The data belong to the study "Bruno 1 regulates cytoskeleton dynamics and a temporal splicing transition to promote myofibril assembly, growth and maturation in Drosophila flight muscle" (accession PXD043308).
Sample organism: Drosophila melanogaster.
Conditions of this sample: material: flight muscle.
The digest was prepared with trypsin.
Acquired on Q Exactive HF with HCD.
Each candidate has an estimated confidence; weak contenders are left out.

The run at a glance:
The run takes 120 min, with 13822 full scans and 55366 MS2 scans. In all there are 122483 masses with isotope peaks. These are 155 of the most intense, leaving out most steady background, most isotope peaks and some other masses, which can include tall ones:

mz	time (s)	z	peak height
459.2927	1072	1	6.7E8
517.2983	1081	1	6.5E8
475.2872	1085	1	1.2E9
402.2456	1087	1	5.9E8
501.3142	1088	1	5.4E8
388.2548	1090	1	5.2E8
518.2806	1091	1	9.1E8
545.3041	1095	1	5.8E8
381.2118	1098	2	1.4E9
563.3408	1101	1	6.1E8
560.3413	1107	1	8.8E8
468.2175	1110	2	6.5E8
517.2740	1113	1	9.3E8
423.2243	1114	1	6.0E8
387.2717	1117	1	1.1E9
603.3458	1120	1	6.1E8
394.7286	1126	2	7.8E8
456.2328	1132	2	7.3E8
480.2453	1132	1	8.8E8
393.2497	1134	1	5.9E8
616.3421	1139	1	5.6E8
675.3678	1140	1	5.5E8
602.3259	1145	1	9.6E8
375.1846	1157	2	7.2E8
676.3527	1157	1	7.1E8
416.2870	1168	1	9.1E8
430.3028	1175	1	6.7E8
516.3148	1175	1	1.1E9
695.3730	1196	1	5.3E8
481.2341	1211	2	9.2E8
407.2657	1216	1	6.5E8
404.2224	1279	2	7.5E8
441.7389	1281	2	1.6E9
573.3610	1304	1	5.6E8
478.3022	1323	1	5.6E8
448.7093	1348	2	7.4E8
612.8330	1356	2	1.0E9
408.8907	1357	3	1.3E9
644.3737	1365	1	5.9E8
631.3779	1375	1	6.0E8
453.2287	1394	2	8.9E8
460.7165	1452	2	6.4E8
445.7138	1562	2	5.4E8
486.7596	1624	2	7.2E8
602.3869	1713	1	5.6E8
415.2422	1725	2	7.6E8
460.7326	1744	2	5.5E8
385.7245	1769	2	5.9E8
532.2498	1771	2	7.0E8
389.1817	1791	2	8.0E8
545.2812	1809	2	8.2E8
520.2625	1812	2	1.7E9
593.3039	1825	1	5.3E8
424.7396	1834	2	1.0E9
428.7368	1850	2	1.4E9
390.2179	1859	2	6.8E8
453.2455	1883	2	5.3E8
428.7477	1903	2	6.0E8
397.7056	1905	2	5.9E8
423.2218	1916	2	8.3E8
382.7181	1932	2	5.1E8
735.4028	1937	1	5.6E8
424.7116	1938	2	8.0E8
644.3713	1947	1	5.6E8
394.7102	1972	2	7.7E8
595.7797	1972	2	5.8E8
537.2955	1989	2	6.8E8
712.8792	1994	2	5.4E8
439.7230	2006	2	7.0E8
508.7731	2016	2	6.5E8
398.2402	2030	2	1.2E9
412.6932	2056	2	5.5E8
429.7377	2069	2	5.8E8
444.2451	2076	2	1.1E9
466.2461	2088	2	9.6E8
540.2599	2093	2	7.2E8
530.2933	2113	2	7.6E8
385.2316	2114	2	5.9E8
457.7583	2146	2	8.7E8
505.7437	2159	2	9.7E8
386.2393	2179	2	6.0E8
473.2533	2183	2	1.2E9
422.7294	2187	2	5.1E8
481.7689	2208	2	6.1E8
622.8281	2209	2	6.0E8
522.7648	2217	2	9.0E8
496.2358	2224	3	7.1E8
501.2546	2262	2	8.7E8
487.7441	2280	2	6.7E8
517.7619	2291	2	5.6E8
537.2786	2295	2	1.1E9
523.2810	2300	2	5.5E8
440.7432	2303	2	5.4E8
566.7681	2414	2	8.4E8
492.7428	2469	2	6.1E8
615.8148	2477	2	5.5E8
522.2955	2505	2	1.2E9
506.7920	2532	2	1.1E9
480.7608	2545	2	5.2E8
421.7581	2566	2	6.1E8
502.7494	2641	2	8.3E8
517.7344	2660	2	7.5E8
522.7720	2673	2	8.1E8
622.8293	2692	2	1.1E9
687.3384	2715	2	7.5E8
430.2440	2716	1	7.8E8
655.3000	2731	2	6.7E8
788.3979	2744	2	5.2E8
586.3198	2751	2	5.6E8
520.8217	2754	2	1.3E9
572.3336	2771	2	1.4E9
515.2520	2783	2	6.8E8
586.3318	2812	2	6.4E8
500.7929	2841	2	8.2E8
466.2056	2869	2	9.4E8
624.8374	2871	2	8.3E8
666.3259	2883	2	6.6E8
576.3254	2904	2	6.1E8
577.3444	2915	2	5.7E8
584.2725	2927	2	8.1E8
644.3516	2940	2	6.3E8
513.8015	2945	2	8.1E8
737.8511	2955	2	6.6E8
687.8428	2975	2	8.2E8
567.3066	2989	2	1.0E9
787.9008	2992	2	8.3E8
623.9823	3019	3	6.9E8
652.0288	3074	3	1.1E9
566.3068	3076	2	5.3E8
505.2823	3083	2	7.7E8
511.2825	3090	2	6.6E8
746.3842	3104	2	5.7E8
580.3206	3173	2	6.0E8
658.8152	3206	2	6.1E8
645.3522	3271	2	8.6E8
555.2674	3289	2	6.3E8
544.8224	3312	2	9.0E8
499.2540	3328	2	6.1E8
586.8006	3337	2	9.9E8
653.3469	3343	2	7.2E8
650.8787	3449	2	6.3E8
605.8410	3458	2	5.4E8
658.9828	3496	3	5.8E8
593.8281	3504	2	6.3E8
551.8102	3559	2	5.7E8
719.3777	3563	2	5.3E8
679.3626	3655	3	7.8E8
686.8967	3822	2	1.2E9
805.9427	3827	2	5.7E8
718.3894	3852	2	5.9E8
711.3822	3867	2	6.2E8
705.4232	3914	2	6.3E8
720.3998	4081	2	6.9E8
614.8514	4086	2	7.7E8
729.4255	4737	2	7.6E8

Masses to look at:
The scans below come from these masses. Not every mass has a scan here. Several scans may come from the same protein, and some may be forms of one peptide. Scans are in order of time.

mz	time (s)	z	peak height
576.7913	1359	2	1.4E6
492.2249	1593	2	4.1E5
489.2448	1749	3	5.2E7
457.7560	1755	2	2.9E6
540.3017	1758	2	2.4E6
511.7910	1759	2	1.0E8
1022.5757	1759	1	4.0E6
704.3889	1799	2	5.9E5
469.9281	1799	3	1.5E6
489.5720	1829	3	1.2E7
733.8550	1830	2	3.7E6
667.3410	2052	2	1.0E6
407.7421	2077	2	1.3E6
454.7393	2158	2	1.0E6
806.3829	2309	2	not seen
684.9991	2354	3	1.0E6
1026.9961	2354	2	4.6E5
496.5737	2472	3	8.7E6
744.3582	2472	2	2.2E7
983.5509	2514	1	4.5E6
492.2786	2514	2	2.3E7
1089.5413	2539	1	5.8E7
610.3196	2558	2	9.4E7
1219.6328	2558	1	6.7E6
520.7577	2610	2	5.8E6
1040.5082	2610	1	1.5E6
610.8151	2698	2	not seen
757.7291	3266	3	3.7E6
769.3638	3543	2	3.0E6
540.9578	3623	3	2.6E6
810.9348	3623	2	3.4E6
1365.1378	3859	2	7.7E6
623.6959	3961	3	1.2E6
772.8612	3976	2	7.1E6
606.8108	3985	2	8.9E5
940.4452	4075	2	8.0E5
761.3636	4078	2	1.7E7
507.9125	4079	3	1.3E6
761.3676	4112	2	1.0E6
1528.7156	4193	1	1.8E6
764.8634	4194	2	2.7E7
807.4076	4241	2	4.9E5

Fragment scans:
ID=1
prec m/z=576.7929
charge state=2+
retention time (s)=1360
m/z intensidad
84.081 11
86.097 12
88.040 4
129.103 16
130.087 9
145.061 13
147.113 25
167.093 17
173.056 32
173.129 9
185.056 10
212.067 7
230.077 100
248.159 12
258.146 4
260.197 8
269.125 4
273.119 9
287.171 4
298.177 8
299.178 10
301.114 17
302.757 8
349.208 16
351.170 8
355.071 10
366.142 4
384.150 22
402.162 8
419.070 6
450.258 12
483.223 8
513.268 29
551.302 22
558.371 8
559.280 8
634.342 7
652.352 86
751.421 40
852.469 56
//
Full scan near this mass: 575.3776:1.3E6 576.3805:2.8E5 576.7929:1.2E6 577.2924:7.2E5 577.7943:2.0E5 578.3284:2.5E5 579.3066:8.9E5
Peptide candidates: {"DGGATVTTTTTK": "high, 99%"}
From: Uncharacterized protein, isoform T (CG3950, M9PDW8)
Annotation:
147.113  y1
248.159  y2
349.208  y3
450.258  y4
551.302  y5
652.352  y6
751.421  y7
852.469  y8
173.056  b2
230.077  b3
301.114  b4
402.162  b5
129.103  y1-H2O
130.087  y1-NH3
634.342  y6-H2O
212.067  b3-H2O
384.150  b5-H2O
483.223  b6-H2O
88.040  a1
145.061  a2
273.119  a4
84.081  imm. K-NH3

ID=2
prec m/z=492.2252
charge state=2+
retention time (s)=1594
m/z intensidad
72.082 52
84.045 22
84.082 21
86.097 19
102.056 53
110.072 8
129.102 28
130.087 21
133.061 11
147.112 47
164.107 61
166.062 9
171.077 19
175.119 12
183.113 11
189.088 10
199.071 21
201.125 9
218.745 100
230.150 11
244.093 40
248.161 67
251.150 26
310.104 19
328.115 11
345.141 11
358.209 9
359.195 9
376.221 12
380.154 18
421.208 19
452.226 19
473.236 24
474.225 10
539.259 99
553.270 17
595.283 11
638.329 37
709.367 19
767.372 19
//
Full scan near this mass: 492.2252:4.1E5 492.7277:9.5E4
Peptide candidates: {"ESEVSNYR": "high, 99%"}
From: Torsin-like protein (Torsin, O77277)
Annotation:
175.119  y1
452.226  y3
539.259  y4
638.329  y5
767.372  y6
199.071  b2-H2O
328.115  b3-H2O
102.056  a1
189.088  a2
72.082  imm. V
84.045  imm. E-H2O

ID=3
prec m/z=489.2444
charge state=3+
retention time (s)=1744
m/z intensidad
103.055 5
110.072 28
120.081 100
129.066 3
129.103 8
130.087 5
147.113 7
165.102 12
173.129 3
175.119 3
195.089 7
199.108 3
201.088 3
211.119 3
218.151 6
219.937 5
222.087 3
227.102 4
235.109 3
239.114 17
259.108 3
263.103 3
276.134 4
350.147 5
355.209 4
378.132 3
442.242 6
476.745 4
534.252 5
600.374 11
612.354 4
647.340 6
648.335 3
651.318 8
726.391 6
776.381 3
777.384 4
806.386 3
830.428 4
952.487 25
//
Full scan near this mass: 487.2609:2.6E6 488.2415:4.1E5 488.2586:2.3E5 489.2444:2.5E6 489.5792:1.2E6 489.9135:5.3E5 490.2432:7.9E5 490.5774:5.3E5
Peptide candidates: {"FQTHPENGLSHAK": "high, 99%"}
From: Sodium/potassium-transporting ATPase subunit alpha (Atpalpha, P13607)
Annotation:
147.113  y1
218.151  y2
355.209  y3
442.242  y4
612.354  y6
726.391  y7
952.487  y9
476.745  y9 2+
276.134  b2
129.103  y1-H2O
130.087  y1-NH3
651.318  y12-NH3 2+
259.108  b2-NH3
199.108  internal PE-CO
211.119  internal TH-CO
227.102  internal PE
239.114  internal TH
110.072  imm. H
120.081  imm. F

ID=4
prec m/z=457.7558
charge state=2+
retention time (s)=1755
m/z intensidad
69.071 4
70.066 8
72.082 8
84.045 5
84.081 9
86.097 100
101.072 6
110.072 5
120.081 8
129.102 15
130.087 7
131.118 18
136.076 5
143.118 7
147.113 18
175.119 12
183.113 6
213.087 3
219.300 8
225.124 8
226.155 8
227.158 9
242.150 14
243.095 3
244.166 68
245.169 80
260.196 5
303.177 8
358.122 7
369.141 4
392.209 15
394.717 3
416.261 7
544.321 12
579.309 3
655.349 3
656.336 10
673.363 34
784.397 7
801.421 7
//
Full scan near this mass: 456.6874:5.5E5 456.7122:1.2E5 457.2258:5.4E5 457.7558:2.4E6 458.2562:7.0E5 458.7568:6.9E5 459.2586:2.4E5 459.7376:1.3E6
Peptide candidates: {"IQEQLQR": "high, 99%"}
From: a variant or close relative of Uncharacterized protein, isoform T (CG3950, M9PDW8)
Annotation:
175.119  y1
303.177  y2
416.261  y3
544.321  y4
673.363  y5
801.421  y6
242.150  b2
655.349  y5-H2O
656.336  y5-NH3
784.397  y6-NH3
392.209  y6-H2O 2+
225.124  b2-NH3
84.045  imm. E-H2O
86.097  imm. L/I
101.072  imm. Q

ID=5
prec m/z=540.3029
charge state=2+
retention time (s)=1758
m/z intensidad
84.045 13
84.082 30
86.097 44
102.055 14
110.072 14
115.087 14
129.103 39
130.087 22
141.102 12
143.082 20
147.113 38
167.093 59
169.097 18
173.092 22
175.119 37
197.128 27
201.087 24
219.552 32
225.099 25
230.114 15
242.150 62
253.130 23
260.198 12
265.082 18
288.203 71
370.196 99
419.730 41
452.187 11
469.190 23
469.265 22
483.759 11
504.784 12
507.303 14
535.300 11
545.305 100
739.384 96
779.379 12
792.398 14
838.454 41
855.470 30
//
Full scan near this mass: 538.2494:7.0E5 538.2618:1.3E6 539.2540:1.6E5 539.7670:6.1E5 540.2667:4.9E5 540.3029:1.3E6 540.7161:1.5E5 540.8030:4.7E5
Peptide candidates: {"AAVVH(cam)GAELR": "medium, 75%", "other": "very low, 25%"}
From: Sodium/potassium-transporting ATPase subunit alpha (Atpalpha, P13607), if the peptide is right
Annotation:
175.119  y1
288.203  y2
545.305  y5
739.384  y6
370.196  y6 2+
838.454  y7
419.730  y7 2+
469.265  y8 2+
504.784  y9 2+
143.082  b2
242.150  b3
535.300  b5
792.398  b8
115.087  a2
507.303  a5
173.092  internal AE-CO
201.087  internal AE
452.187  internal H(cam)GAE
84.045  imm. E-H2O
86.097  imm. L/I
102.055  imm. E
110.072  imm. H

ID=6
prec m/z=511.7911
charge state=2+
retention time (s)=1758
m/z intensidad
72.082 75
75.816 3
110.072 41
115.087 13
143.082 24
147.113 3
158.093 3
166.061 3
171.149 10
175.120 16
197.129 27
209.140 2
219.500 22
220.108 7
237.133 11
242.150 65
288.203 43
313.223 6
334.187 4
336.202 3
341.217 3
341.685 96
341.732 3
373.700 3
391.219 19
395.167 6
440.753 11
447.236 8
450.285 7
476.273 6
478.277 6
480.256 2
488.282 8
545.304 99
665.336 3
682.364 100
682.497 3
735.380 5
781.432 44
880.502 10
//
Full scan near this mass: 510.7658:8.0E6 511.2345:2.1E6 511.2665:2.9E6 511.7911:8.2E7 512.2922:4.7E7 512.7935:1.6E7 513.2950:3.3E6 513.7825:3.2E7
Peptide candidates: {"AAVVHGAELR": "high, 99%"}
From: Sodium/potassium-transporting ATPase subunit alpha (Atpalpha, P13607)
Annotation:
175.120  y1
288.203  y2
488.282  y4
545.304  y5
682.364  y6
341.685  y6 2+
781.432  y7
391.219  y7 2+
880.502  y8
440.753  y8 2+
476.273  y9 2+
143.082  b2
242.150  b3
341.217  b4
478.277  b5
735.380  b8
158.093  y1-NH3
665.336  y6-NH3
115.087  a2
313.223  a4
450.285  a5
209.140  internal VH-CO
237.133  internal VH
336.202  internal VVH
395.167  internal HGAE
72.082  imm. V
110.072  imm. H

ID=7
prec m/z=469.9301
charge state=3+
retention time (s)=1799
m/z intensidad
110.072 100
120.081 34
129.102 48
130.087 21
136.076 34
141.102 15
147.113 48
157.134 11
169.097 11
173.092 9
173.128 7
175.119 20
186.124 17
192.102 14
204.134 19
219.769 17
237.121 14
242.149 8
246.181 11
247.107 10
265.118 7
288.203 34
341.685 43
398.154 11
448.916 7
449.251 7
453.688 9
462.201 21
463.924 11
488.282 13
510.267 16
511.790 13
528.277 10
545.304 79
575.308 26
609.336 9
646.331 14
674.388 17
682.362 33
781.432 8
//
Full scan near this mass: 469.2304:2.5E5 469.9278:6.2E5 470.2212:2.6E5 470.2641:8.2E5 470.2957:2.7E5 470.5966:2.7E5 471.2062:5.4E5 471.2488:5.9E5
Relative to scan 6, this peptide measures about 385.20 Da heavier. Shared peaks include scan 6's y1, y2, y4, y5, y6, y6 2+ and y7. Shifted by that mass: that scan's b2 to 528.277 (b5 here).
Peptide candidates: {"EAK(cam)AAVVHGAELR": "low, 60%", "E(cam)AKAAVVHGAELR": "very low, 5%", "(cam)-EAKAAVVHGAELR": "very low, 5%", "other": "very low, 30%"}
The site of the modification is ambiguous.
From: Sodium/potassium-transporting ATPase subunit alpha (Atpalpha, P13607), if the peptide is right
Annotation for the leading candidate:
175.119  y1
288.203  y2
488.282  y4
545.304  y5
682.362  y6
341.685  y6 2+
781.432  y7
511.790  y10 2+
528.277  b5
510.267  b5-H2O
609.336  b6-H2O
173.092  a2
463.924  parent-H2O 3+
242.149  internal AAV
110.072  imm. H

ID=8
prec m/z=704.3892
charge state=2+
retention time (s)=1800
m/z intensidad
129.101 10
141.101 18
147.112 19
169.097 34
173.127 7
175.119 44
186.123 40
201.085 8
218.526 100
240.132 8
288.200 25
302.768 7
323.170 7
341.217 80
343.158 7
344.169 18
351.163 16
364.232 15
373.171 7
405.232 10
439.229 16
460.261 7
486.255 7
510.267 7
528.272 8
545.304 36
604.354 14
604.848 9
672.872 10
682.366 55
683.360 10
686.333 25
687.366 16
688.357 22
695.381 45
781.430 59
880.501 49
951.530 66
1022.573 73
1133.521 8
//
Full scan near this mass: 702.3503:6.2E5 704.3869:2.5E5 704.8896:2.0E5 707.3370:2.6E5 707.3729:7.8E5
Against scan 6, this peptide measures about 385.20 Da heavier. Recurring here: that scan's y1, y2, y5, y6, y7 and y8. Shifted by that mass: that scan's b2 to 528.272 (b5 here).
Peptide candidates: {"EAK(cam)AAVVHGAELR": "medium, 75%", "other": "very low, 25%"}
From: Sodium/potassium-transporting ATPase subunit alpha (Atpalpha, P13607), if the peptide is right
Annotation:
175.119  y1
288.200  y2
545.304  y5
682.366  y6
781.430  y7
880.501  y8
951.530  y9
1022.573  y10
604.354  y11 2+
201.085  b2
528.272  b5
439.229  b4-H2O
510.267  b5-H2O
695.381  parent-H2O 2+
341.217  internal AAVV

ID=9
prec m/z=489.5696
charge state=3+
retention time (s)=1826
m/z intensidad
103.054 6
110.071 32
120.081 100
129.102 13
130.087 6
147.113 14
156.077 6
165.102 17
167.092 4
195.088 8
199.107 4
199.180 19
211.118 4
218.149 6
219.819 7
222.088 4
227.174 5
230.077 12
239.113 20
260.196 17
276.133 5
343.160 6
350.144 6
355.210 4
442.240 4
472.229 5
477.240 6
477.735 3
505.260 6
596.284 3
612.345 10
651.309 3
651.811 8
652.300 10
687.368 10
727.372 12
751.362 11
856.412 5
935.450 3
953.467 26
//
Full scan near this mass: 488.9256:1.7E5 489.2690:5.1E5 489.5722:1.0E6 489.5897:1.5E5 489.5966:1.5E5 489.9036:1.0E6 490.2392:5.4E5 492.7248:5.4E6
Relative to scan 3, the neutral mass is about 0.98 Da heavier. Recurring here: scan 3's b2, y1, y2, y3, y4 and y6. Moved by the same mass, divided by the ion's charge: that scan's y7 to 727.372, y9 to 953.467, y9 2+ to 477.240.
Peptide candidates: {"FQTHPEN(deam)GLSHAK": "high, 99%"}
From: Sodium/potassium-transporting ATPase subunit alpha (Atpalpha, P13607)
Annotation:
147.113  y1
218.149  y2
355.210  y3
442.240  y4
612.345  y6
727.372  y7
856.412  y8
953.467  y9
477.240  y9 2+
596.284  y11 2+
276.133  b2
129.102  y1-H2O
130.087  y1-NH3
935.450  y9-H2O
651.309  y12-H2O 2+
651.811  y12-NH3 2+
211.118  internal TH-CO
239.113  internal TH
110.071  imm. H
120.081  imm. F

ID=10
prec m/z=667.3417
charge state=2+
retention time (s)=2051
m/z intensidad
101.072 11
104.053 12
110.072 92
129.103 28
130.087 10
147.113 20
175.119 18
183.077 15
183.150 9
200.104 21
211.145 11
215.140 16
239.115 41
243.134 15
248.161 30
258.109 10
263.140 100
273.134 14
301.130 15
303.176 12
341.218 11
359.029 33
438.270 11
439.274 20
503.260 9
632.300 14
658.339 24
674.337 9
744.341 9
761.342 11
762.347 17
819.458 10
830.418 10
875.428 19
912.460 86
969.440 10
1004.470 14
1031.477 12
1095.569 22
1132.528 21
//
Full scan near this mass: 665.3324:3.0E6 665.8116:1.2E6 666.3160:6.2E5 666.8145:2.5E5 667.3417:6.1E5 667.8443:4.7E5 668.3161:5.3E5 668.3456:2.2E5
Peptide candidates: {"HTFETGAAATVTK": "fairly high, 90%"}
From: Uncharacterized protein, isoform T (CG3950, M9PDW8)
Annotation:
147.113  y1
248.161  y2
819.458  y9
1095.569  y11
239.115  b2
744.341  b7
129.103  y1-H2O
130.087  y1-NH3
969.440  b10-H2O
658.339  parent-H2O 2+
200.104  internal GAA
110.072  imm. H

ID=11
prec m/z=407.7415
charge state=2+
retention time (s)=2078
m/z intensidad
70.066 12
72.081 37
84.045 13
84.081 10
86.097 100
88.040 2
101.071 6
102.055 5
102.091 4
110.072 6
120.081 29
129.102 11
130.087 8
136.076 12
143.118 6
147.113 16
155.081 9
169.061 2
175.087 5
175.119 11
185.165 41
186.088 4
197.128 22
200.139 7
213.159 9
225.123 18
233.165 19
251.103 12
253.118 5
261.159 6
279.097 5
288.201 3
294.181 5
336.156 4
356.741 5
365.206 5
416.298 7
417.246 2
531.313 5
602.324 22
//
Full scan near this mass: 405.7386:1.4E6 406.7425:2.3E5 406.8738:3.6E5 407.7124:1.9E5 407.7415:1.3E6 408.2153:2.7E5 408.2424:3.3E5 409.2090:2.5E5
Peptide candidates: {"LVANIER": "medium, 75%", "other": "very low, 25%"}
From: Uncharacterized protein, isoform T (CG3950, M9PDW8), if the peptide is right
Annotation:
175.119  y1
417.246  y3
602.324  y5
213.159  b2
185.165  a2
186.088  internal AN
72.081  imm. V
84.045  imm. E-H2O
86.097  imm. L/I
102.055  imm. E

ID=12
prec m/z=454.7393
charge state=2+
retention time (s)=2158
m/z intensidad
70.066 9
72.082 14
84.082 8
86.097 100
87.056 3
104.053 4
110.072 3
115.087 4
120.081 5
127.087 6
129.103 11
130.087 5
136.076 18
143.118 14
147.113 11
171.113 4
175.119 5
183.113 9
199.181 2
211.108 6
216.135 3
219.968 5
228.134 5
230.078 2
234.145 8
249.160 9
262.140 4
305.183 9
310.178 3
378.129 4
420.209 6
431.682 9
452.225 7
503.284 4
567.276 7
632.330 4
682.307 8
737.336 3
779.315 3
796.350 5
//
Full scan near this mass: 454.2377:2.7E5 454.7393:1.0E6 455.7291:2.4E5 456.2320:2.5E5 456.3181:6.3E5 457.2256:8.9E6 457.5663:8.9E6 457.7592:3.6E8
Peptide candidates: {"LYEAGIDK": "high, 99%"}
From: Uncharacterized protein, isoform T (CG3950, M9PDW8)
Annotation:
147.113  y1
262.140  y2
503.284  y5
632.330  y6
129.103  y1-H2O
130.087  y1-NH3
249.160  a2
143.118  internal GI-CO
171.113  internal GI
84.082  imm. K-NH3
86.097  imm. L/I
136.076  imm. Y

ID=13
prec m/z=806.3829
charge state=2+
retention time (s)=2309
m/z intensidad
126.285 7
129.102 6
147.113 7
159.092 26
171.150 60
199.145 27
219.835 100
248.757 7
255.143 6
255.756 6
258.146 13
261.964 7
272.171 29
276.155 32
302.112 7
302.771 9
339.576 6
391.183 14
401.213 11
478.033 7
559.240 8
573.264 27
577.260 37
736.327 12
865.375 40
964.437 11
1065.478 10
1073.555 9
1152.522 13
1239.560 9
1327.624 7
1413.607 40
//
Peptide candidates: {"VVSSSSTVEYGDEPR": "high, 99%"}
From: Uncharacterized protein, isoform T (CG3950, M9PDW8)
Annotation:
272.171  y2
401.213  y3
573.264  y5
736.327  y6
865.375  y7
964.437  y8
1065.478  y9
1152.522  y10
1239.560  y11
1413.607  y13
199.145  b2
255.143  y2-NH3
171.150  a2

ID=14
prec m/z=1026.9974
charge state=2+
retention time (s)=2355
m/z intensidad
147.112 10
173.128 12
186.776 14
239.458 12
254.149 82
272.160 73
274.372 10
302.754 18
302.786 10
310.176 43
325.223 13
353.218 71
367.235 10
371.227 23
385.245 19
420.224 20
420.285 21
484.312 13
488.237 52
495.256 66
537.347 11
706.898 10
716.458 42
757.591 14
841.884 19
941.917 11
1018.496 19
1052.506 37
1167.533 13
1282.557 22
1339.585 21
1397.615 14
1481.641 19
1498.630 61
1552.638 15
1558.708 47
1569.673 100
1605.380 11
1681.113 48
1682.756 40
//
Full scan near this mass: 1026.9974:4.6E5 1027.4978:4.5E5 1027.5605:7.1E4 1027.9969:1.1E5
Peptide candidates: {"VATVIATDDDNRTADGQYK": "high, 99%"}
From: Sodium/potassium-transporting ATPase subunit alpha (Atpalpha, P13607)
Annotation:
147.112  y1
310.176  y2
495.256  y4
1052.506  y9
1167.533  y10
1282.557  y11
1498.630  y13
1569.673  y14
1682.756  y15
841.884  y15 2+
272.160  b3
371.227  b4
484.312  b5
1558.708  b15
420.224  y3-H2O
1552.638  y14-NH3
254.149  b3-H2O
353.218  b4-H2O
537.347  b6-H2O
1018.496  parent-NH3 2+
385.245  internal ATVI

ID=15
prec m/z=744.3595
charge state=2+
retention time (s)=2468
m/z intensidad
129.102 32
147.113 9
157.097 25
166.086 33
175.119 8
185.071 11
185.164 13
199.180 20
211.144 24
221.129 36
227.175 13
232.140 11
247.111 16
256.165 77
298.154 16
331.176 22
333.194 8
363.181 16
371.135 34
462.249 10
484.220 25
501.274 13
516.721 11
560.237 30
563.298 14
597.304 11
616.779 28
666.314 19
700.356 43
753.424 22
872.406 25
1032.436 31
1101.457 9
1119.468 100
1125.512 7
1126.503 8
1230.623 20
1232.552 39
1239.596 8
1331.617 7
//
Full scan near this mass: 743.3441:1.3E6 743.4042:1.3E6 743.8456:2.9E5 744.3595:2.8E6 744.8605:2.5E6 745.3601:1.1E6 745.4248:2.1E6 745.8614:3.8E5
Peptide candidates: {"GVVISC(cam)GDHTVMGR": "high, 99%"}
From: Sodium/potassium-transporting ATPase subunit alpha (Atpalpha, P13607)
Annotation:
175.119  y1
232.140  y2
363.181  y3
462.249  y4
563.298  y5
700.356  y6
872.406  y8
1032.436  y9
516.721  y9 2+
1119.468  y10
560.237  y10 2+
1232.552  y11
616.779  y11 2+
1331.617  y12
666.314  y12 2+
157.097  b2
256.165  b3
1101.457  y10-H2O
129.102  a2

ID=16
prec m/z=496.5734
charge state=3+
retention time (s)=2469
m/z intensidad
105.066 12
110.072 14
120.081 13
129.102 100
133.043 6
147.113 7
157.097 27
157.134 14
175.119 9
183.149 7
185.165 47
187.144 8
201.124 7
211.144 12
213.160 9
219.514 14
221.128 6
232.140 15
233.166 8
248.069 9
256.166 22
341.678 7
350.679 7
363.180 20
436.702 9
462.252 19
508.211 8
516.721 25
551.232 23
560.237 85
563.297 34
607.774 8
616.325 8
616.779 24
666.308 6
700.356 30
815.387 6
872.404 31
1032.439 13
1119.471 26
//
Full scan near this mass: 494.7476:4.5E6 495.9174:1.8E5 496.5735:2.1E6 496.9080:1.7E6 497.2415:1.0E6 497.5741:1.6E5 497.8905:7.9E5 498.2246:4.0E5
The same neutral mass as scan 15, at another charge and at about the same time. The peaks in common include scan 15's y6, y8, y9, y9 2+, y10, y10 2+, y11 2+ and y12 2+.
Peptide candidates: {"GVVISC(cam)GDHTVMGR": "high, 99%"}
From: Sodium/potassium-transporting ATPase subunit alpha (Atpalpha, P13607)
Annotation:
175.119  y1
232.140  y2
363.180  y3
462.252  y4
563.297  y5
700.356  y6
350.679  y6 2+
815.387  y7
872.404  y8
436.702  y8 2+
1032.439  y9
516.721  y9 2+
1119.471  y10
560.237  y10 2+
616.779  y11 2+
666.308  y12 2+
157.097  b2
256.166  b3
341.678  y6-H2O 2+
508.211  y9-NH3 2+
551.232  y10-H2O 2+
607.774  y11-H2O 2+
129.102  a2
185.165  internal VI-CO
201.124  internal IS
213.160  internal VI
248.069  internal SC(cam)
110.072  imm. H
133.043  imm. C(cam)

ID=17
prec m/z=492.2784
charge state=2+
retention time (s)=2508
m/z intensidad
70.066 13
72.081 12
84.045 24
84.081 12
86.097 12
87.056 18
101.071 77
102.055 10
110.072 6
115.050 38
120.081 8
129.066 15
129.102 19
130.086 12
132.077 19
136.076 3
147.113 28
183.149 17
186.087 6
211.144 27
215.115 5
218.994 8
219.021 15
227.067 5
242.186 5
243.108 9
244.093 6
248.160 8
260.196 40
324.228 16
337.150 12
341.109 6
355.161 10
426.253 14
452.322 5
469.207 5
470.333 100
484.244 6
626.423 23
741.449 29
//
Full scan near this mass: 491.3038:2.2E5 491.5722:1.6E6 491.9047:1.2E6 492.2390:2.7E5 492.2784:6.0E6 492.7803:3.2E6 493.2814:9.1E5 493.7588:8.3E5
Peptide candidates: {"GGQDGVPILK": "high, 99%"}
From: Sodium/potassium-transporting ATPase subunit alpha (Atpalpha, P13607)
Annotation:
147.113  y1
260.196  y2
470.333  y4
626.423  y6
741.449  y7
115.050  b2
243.108  b3
129.102  y1-H2O
130.086  y1-NH3
242.186  y2-H2O
452.322  y4-H2O
426.253  y8-H2O 2+
341.109  b4-NH3
87.056  a2
215.115  a3
183.149  internal PI-CO
186.087  internal GQ
211.144  internal PI
244.093  internal QD
324.228  internal PIL
70.066  imm. P
72.081  imm. V
84.045  imm. Q-NH3
84.081  imm. K-NH3
86.097  imm. L/I
101.071  imm. Q

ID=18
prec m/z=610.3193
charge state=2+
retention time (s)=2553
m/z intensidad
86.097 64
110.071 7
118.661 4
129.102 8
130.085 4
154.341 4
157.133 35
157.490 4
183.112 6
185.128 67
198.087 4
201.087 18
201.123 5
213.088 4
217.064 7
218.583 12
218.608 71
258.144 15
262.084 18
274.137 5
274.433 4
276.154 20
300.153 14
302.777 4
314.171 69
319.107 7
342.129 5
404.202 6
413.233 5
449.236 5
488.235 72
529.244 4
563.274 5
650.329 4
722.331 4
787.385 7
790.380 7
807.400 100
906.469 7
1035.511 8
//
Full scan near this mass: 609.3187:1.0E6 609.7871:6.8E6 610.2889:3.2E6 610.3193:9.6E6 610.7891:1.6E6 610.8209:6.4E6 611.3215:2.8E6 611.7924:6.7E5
Peptide candidates: {"IAEVPFNSTNK": "high, 99%"}
From: Sodium/potassium-transporting ATPase subunit alpha (Atpalpha, P13607)
Annotation:
449.236  y4
563.274  y5
807.400  y7
404.202  y7 2+
906.469  y8
1035.511  y9
185.128  b2
314.171  b3
129.102  y1-H2O
130.085  y1-NH3
790.380  y7-NH3
157.133  a2
201.087  internal AE
300.153  internal AEV
86.097  imm. L/I

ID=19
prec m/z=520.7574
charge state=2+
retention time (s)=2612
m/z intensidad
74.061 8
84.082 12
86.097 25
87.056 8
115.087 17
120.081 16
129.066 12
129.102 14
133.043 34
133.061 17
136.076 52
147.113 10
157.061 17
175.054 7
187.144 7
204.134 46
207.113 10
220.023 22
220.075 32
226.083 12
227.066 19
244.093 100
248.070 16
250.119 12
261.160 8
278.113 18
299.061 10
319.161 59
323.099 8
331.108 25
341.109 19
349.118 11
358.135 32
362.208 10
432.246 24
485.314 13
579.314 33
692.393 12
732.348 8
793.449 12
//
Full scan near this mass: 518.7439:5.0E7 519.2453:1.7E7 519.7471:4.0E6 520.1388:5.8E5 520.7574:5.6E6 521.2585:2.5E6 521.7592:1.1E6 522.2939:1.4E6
Peptide candidates: {"C(cam)STIFIN(deam)GK": "high, 99%"}
From: Sodium/potassium-transporting ATPase subunit alpha (Atpalpha, P13607)
Annotation:
147.113  y1
204.134  y2
319.161  y3
432.246  y4
579.314  y5
692.393  y6
793.449  y7
248.070  b2
349.118  b3
129.102  y1-H2O
331.108  b3-H2O
133.043  a1
220.075  a2
261.160  internal IF
362.208  internal TIF
74.061  imm. T
84.082  imm. K-NH3
86.097  imm. L/I
120.081  imm. F

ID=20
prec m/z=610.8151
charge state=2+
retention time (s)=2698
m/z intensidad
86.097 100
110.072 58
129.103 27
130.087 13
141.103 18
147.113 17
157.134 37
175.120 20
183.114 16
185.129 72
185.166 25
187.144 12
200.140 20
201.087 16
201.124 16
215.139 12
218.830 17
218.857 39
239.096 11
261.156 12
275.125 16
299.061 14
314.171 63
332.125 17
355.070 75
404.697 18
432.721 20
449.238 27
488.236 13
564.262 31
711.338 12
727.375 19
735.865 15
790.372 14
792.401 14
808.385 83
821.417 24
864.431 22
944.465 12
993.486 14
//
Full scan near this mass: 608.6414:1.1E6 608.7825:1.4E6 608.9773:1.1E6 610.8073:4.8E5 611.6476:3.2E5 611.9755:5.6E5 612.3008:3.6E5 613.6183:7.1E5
Against scan 18, this peptide measures about 0.99 Da heavier. The peaks in common include scan 18's b2, b3 and y4. Shifted by that mass, divided by the ion's charge: that scan's y5 to 564.262, y7 to 808.385, y7 2+ to 404.697.
Peptide candidates: {"IAEVPFN(deam)STNK": "high, 98%"}
From: Sodium/potassium-transporting ATPase subunit alpha (Atpalpha, P13607)
Annotation:
147.113  y1
261.156  y2
449.238  y4
564.262  y5
711.338  y6
808.385  y7
404.697  y7 2+
185.129  b2
314.171  b3
129.103  y1-H2O
130.087  y1-NH3
790.372  y7-H2O
157.134  a2
201.087  internal AE
86.097  imm. L/I

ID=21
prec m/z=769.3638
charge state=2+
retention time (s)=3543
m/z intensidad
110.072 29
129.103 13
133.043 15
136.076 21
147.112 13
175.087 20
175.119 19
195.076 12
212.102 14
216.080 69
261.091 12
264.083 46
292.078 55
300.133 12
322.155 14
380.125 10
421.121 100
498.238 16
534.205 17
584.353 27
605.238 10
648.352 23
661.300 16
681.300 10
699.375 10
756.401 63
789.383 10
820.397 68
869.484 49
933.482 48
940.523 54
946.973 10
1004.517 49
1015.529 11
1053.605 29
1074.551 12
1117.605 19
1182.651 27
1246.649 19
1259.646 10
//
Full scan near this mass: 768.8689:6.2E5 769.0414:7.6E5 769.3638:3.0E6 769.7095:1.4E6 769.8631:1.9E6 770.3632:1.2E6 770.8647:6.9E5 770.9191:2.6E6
Peptide candidates: {"C(cam)MELALGDVM(ox)NIR": "high, 99%"}
From: Sodium/potassium-transporting ATPase subunit alpha (Atpalpha, P13607)
Annotation:
175.119  y1
648.352  y5
820.397  y7
933.482  y8
1004.517  y9
1117.605  y10
1246.649  y11
292.078  b2
421.121  b3
534.205  b4
605.238  b5
584.353  y5-CH4SO
699.375  y6-CH4SO
756.401  y7-CH4SO
869.484  y8-CH4SO
940.523  y9-CH4SO
1053.605  y10-CH4SO
1182.651  y11-CH4SO
133.043  a1
264.083  a2
261.091  internal ME

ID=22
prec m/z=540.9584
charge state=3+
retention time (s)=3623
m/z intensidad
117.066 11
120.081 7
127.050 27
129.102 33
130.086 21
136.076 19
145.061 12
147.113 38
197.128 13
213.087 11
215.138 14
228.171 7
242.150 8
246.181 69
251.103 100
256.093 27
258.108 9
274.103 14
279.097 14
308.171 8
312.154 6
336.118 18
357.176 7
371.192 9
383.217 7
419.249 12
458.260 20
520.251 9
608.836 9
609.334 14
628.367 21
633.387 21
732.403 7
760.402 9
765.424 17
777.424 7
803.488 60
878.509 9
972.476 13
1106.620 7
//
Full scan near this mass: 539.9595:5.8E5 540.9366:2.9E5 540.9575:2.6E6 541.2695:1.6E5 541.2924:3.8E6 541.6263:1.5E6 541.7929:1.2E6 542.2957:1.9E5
Peptide candidates: {"GSEIQEVLHGLPDVK": "high, 99%"}
From: 26S proteasome non-ATPase regulatory subunit 6 (Rpn7, Q9V3G7)
Annotation:
147.113  y1
246.181  y2
458.260  y4
628.367  y6
765.424  y7
383.217  y7 2+
878.509  y8
1106.620  y10
145.061  b2
274.103  b3
129.102  y1-H2O
130.086  y1-NH3
228.171  y2-H2O
608.836  y11-H2O 2+
609.334  y11-NH3 2+
127.050  b2-H2O
256.093  b3-H2O
117.066  a2
213.087  internal PD
242.150  internal IQ
258.108  internal QE
308.171  internal LHG
312.154  internal PDV
357.176  internal QEV
371.192  internal EIQ

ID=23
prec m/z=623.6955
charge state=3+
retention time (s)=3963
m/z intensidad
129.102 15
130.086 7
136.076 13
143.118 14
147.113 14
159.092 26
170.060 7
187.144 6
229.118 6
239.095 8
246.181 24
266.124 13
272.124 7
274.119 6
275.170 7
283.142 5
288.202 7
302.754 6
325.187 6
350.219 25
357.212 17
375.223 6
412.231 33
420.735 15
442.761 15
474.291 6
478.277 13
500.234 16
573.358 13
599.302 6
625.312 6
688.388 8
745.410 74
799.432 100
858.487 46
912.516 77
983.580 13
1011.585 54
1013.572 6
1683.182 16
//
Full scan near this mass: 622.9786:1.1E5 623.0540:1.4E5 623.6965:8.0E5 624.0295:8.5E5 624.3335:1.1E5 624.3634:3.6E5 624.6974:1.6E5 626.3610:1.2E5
Peptide candidates: {"LTLRAEDLVLGDVVEVK": "high, 99%"}
From: Sodium/potassium-transporting ATPase subunit alpha (Atpalpha, P13607)
Annotation:
147.113  y1
246.181  y2
375.223  y3
474.291  y4
573.358  y5
688.388  y6
745.410  y7
858.487  y8
799.432  b7
912.516  b8
1011.585  b9
129.102  y1-H2O
130.086  y1-NH3
357.212  y3-H2O
187.144  a2
229.118  internal DL
272.124  internal GDV

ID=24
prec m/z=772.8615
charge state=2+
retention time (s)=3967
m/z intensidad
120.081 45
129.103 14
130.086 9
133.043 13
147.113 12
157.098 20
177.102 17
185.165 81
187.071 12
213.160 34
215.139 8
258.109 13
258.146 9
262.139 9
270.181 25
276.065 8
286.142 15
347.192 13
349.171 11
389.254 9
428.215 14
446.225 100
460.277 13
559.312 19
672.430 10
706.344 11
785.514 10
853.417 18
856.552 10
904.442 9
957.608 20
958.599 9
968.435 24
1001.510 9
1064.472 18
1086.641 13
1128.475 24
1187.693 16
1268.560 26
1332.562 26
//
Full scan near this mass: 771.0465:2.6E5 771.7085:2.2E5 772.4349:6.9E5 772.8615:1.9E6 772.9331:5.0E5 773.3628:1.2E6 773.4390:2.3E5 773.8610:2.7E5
Peptide candidates: {"VLGFC(cam)DFM(ox)LPSDK": "high, 99%"}
From: Sodium/potassium-transporting ATPase subunit alpha (Atpalpha, P13607)
Annotation:
147.113  y1
262.139  y2
349.171  y3
446.225  y4
559.312  y5
706.344  y6
853.417  y7
968.435  y8
1128.475  y9
1332.562  y11
213.160  b2
270.181  b3
129.103  y1-H2O
130.086  y1-NH3
428.215  y4-H2O
904.442  y8-CH4SO
1064.472  y9-CH4SO
1268.560  y11-CH4SO
185.165  a2
276.065  internal C(cam)D
120.081  imm. F
133.043  imm. C(cam)
Probably co-isolated: VGEATETALIVLAEK [z=2] - b2 157.098, b3 286.142, y3 347.192, y4 460.277, y6 672.430, y7 785.514, y8 856.552, y10 1086.641, y11 1187.693

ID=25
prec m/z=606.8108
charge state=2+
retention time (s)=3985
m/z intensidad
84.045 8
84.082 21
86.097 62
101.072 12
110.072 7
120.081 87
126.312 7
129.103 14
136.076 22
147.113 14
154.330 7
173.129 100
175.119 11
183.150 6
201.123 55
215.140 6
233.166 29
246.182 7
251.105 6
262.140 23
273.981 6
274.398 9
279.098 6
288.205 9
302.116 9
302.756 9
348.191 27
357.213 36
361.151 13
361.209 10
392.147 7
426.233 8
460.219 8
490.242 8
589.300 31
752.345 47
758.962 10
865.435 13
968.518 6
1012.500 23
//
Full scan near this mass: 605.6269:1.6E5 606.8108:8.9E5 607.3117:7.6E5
Peptide candidates: {"SLFIFDEVDK": "high, 99%"}
From: Torsin-like protein (Torsin, O77277)
Annotation:
147.113  y1
262.140  y2
361.209  y3
752.345  y6
865.435  y7
1012.500  y8
201.123  b2
348.191  b3
129.103  y1-H2O
173.129  a2
392.147  internal FDE
84.045  imm. E-H2O
84.082  imm. K-NH3
86.097  imm. L/I
120.081  imm. F

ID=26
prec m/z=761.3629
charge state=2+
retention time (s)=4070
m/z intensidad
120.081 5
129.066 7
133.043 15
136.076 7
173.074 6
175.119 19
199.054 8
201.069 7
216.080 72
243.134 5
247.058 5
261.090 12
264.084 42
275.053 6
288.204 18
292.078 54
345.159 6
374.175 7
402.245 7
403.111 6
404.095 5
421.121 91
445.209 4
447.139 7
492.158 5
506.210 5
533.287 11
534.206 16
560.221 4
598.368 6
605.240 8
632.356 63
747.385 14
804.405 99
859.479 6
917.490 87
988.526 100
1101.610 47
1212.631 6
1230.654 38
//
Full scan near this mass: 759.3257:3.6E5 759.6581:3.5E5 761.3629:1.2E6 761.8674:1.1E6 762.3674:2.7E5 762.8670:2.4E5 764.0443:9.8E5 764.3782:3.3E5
Against scan 21, the neutral mass is about 16.00 Da lighter. Recurring here: scan 21's b2, b3, b4, b5 and y1. Moved by the same mass: scan 21's y5 to 632.356, y7 to 804.405, y8 to 917.490, y9 to 988.526, y10 to 1101.610.
Peptide candidates: {"C(cam)MELALGDVMNIR": "high, 99%"}
From: Sodium/potassium-transporting ATPase subunit alpha (Atpalpha, P13607)
Annotation:
175.119  y1
288.204  y2
402.245  y3
533.287  y4
632.356  y5
747.385  y6
804.405  y7
917.490  y8
988.526  y9
1101.610  y10
1230.654  y11
292.078  b2
421.121  b3
534.206  b4
605.240  b5
1212.631  y11-H2O
403.111  b3-H2O
133.043  a1
264.084  a2
506.210  a4
243.134  internal EL
261.090  internal ME
345.159  internal VMN
374.175  internal MEL
445.209  internal MELA

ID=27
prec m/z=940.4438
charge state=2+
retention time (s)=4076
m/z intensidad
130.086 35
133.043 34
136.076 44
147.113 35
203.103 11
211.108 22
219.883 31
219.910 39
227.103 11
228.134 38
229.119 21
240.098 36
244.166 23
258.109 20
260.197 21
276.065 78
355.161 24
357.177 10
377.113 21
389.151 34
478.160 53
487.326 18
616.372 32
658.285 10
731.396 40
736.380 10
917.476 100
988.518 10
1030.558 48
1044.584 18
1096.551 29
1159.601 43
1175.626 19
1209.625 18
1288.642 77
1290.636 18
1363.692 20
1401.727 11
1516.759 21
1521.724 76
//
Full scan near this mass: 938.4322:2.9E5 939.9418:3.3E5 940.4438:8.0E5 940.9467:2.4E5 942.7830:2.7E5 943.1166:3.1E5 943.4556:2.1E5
Peptide candidates: {"TTC(cam)DIEEIWDEQVLK isolated at M+1": "high, 99%"}
From: Uncharacterized protein, isoform T (CG3950, M9PDW8)
Annotation:
147.113  y1
260.197  y2
487.326  y4
616.372  y5
731.396  y6
917.476  y7
1030.558  y8
1159.601  y9
1288.642  y10
1401.727  y11
1516.759  y12
203.103  b2
478.160  b4
130.086  y1-NH3
228.134  internal QV
229.119  internal DI
240.098  internal EQ-H2O
258.109  internal EQ
276.065  internal C(cam)D
357.177  internal EQV
377.113  internal TC(cam)D
389.151  internal C(cam)DI
133.043  imm. C(cam)

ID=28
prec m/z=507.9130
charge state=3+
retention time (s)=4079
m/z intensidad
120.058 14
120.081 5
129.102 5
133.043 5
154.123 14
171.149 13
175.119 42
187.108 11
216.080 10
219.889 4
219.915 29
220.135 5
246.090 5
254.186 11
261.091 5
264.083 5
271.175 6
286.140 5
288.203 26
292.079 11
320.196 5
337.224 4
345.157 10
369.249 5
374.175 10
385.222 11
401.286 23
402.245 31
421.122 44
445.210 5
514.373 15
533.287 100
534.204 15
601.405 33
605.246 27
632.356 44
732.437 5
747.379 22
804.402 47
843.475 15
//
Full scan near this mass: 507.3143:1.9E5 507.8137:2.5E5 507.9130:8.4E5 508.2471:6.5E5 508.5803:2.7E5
Same neutral mass as scan 26, at another charge and at about the same time. The peaks in common include that scan's b5, y1, y2, y3, y4, y5, y6 and y7.
Peptide candidates: {"C(cam)MELALGDVMNIR": "high, 99%"}
From: Sodium/potassium-transporting ATPase subunit alpha (Atpalpha, P13607)
Annotation:
175.119  y1
288.203  y2
402.245  y3
533.287  y4
632.356  y5
747.379  y6
804.402  y7
292.079  b2
421.122  b3
534.204  b4
605.246  b5
271.175  y2-NH3
385.222  y3-NH3
133.043  a1
264.083  a2
246.090  internal MN
261.091  internal ME
286.140  internal LGD
345.157  internal VMN
374.175  internal MEL
445.210  internal MELA

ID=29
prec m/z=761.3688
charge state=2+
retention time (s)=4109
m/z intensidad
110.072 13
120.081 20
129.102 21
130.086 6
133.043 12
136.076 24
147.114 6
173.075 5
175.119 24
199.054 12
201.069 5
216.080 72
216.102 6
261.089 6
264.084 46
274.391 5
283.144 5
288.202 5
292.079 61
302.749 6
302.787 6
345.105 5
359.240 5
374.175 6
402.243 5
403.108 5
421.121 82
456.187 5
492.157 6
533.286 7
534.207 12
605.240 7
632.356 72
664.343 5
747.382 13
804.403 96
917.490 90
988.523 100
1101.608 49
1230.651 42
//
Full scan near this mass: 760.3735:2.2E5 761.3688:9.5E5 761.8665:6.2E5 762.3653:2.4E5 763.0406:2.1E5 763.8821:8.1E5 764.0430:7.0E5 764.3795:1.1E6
The same neutral mass as scan 28, at another charge. Shared peaks include that scan's b5, y1, y2, y3, y4, y5, y6 and y7.
Peptide candidates: {"C(cam)MELALGDVMNIR": "high, 99%"}
From: Sodium/potassium-transporting ATPase subunit alpha (Atpalpha, P13607)
Annotation:
175.119  y1
288.202  y2
402.243  y3
533.286  y4
632.356  y5
747.382  y6
804.403  y7
917.490  y8
988.523  y9
1101.608  y10
1230.651  y11
292.079  b2
421.121  b3
534.207  b4
605.240  b5
403.108  b3-H2O
133.043  a1
264.084  a2
261.089  internal ME
374.175  internal MEL

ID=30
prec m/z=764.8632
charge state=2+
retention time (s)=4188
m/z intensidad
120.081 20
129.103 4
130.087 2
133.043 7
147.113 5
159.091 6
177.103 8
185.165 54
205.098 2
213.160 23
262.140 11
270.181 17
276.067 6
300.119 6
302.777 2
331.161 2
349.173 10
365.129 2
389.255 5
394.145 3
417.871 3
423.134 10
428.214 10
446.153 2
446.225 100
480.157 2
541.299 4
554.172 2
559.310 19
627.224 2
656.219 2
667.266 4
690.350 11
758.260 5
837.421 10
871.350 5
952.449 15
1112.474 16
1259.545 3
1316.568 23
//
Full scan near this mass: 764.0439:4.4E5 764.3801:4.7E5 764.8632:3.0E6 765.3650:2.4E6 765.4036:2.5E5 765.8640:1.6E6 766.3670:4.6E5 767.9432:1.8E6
Against scan 24, the neutral mass is about 16.00 Da lighter. The peaks in common include that scan's b2, b3, y1, y2, y3, y4 and y5. Moved by the same mass: scan 24's y6 to 690.350, y7 to 837.421, y8 to 952.449, y9 to 1112.474, y11 to 1316.568.
Peptide candidates: {"VLGFC(cam)DFMLPSDK": "high, 99%"}
From: Sodium/potassium-transporting ATPase subunit alpha (Atpalpha, P13607)
Annotation:
147.113  y1
262.140  y2
349.173  y3
446.225  y4
559.310  y5
690.350  y6
837.421  y7
952.449  y8
1112.474  y9
1259.545  y10
1316.568  y11
213.160  b2
270.181  b3
129.103  y1-H2O
130.087  y1-NH3
331.161  y3-H2O
428.214  y4-H2O
541.299  y5-H2O
185.165  a2
177.103  internal GF-CO
205.098  internal GF
276.067  internal C(cam)D
300.119  internal PSD
365.129  internal GFC(cam)
394.145  internal DFM
423.134  internal FC(cam)D
480.157  internal GFC(cam)D
554.172  internal C(cam)DFM
120.081  imm. F
133.043  imm. C(cam)

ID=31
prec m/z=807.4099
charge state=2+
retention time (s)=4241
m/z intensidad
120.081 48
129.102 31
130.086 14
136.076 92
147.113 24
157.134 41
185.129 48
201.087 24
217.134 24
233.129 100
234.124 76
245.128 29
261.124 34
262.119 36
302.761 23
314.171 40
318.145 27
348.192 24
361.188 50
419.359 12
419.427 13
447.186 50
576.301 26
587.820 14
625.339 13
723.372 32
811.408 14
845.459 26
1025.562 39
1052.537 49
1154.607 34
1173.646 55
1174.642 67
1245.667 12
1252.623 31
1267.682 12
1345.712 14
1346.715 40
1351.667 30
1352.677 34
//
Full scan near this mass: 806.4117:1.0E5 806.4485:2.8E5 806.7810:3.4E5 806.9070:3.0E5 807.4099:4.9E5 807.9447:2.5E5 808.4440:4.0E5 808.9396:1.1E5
Peptide candidates: {"NFVAEQIADAMYLK isolated at M+1": "fairly high, 85%", "other": "very low, 15%"}
From: Torsin-like protein (Torsin, O77277)
Annotation:
147.113  y1
625.339  y5
811.408  y7
1052.537  y9
1252.623  y11
262.119  b2
361.188  b3
129.102  y1-H2O
130.086  y1-NH3
234.124  a2
120.081  imm. F
136.076  imm. Y

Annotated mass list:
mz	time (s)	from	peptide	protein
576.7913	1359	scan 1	DGGATVTTTTTK	Uncharacterized protein, isoform T (M9PDW8)
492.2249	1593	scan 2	ESEVSNYR	Torsin
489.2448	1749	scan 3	FQTHPENGLSHAK	Atpalpha
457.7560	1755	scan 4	IQEQLQR	a variant or close relative of Uncharacterized protein, isoform T (M9PDW8)
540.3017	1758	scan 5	AAVVH(cam)GAELR (uncertain)	Atpalpha, if the peptide is right
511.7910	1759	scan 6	AAVVHGAELR	Atpalpha
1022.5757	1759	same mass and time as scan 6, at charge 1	AAVVHGAELR	Atpalpha
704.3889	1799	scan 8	EAK(cam)AAVVHGAELR (uncertain)	Atpalpha, if the peptide is right
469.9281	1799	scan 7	EAK(cam)AAVVHGAELR (uncertain)	Atpalpha, if the peptide is right
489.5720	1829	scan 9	FQTHPEN(deam)GLSHAK	Atpalpha
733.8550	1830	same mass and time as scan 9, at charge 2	FQTHPEN(deam)GLSHAK	Atpalpha
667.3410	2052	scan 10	HTFETGAAATVTK	Uncharacterized protein, isoform T (M9PDW8)
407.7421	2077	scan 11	LVANIER (uncertain)	Uncharacterized protein, isoform T (M9PDW8), if the peptide is right
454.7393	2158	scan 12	LYEAGIDK	Uncharacterized protein, isoform T (M9PDW8)
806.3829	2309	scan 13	VVSSSSTVEYGDEPR	Uncharacterized protein, isoform T (M9PDW8)
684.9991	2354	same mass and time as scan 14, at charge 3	VATVIATDDDNRTADGQYK	Atpalpha
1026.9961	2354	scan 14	VATVIATDDDNRTADGQYK	Atpalpha
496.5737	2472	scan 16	GVVISC(cam)GDHTVMGR	Atpalpha
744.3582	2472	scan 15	GVVISC(cam)GDHTVMGR	Atpalpha
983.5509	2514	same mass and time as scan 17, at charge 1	GGQDGVPILK	Atpalpha
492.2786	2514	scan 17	GGQDGVPILK	Atpalpha
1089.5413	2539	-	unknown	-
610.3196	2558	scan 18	IAEVPFNSTNK	Atpalpha
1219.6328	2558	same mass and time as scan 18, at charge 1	IAEVPFNSTNK	Atpalpha
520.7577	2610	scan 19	C(cam)STIFIN(deam)GK	Atpalpha
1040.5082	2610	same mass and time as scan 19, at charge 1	C(cam)STIFIN(deam)GK	Atpalpha
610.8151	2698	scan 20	IAEVPFN(deam)STNK	Atpalpha
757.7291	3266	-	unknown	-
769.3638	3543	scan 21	C(cam)MELALGDVM(ox)NIR	Atpalpha
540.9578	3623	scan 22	GSEIQEVLHGLPDVK	Rpn7
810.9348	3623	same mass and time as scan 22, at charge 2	GSEIQEVLHGLPDVK	Rpn7
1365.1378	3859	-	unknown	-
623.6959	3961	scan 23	LTLRAEDLVLGDVVEVK	Atpalpha
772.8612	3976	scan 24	VLGFC(cam)DFM(ox)LPSDK	Atpalpha
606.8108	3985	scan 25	SLFIFDEVDK	Torsin
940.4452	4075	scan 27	TTC(cam)DIEEIWDEQVLK isolated at M+1	Uncharacterized protein, isoform T (M9PDW8)
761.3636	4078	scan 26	C(cam)MELALGDVMNIR	Atpalpha
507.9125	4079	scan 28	C(cam)MELALGDVMNIR	Atpalpha
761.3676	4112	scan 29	C(cam)MELALGDVMNIR	Atpalpha
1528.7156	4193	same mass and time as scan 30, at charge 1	VLGFC(cam)DFMLPSDK	Atpalpha
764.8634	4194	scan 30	VLGFC(cam)DFMLPSDK	Atpalpha
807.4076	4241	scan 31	NFVAEQIADAMYLK isolated at M+1	Torsin

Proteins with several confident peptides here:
- Scans 1, 4, 10, 12, 13 and 27: 6 peptides of Uncharacterized protein, isoform T (CG3950, M9PDW8) or of its close relatives. Scan 11 may belong here too.
- Scans 2, 25 and 31: 3 peptides of Torsin-like protein (Torsin, O77277). These scans cover residues 115-128, 147-154 and 171-180 of its 340 residues.
- Scans 3, 6, 9, 14, 15, 16, 17, 18, 19, 20, 21, 23, 24, 26, 28, 29 and 30: 10 peptides of Sodium/potassium-transporting ATPase subunit alpha (Atpalpha, P13607). These scans cover residues 17-35, 73-85, 196-212, 274-287, 453-462, 477-489, 495-505, 536-544, 570-582 and 680-689 of its 1041 residues. Scans 5, 7 and 8 may belong here too.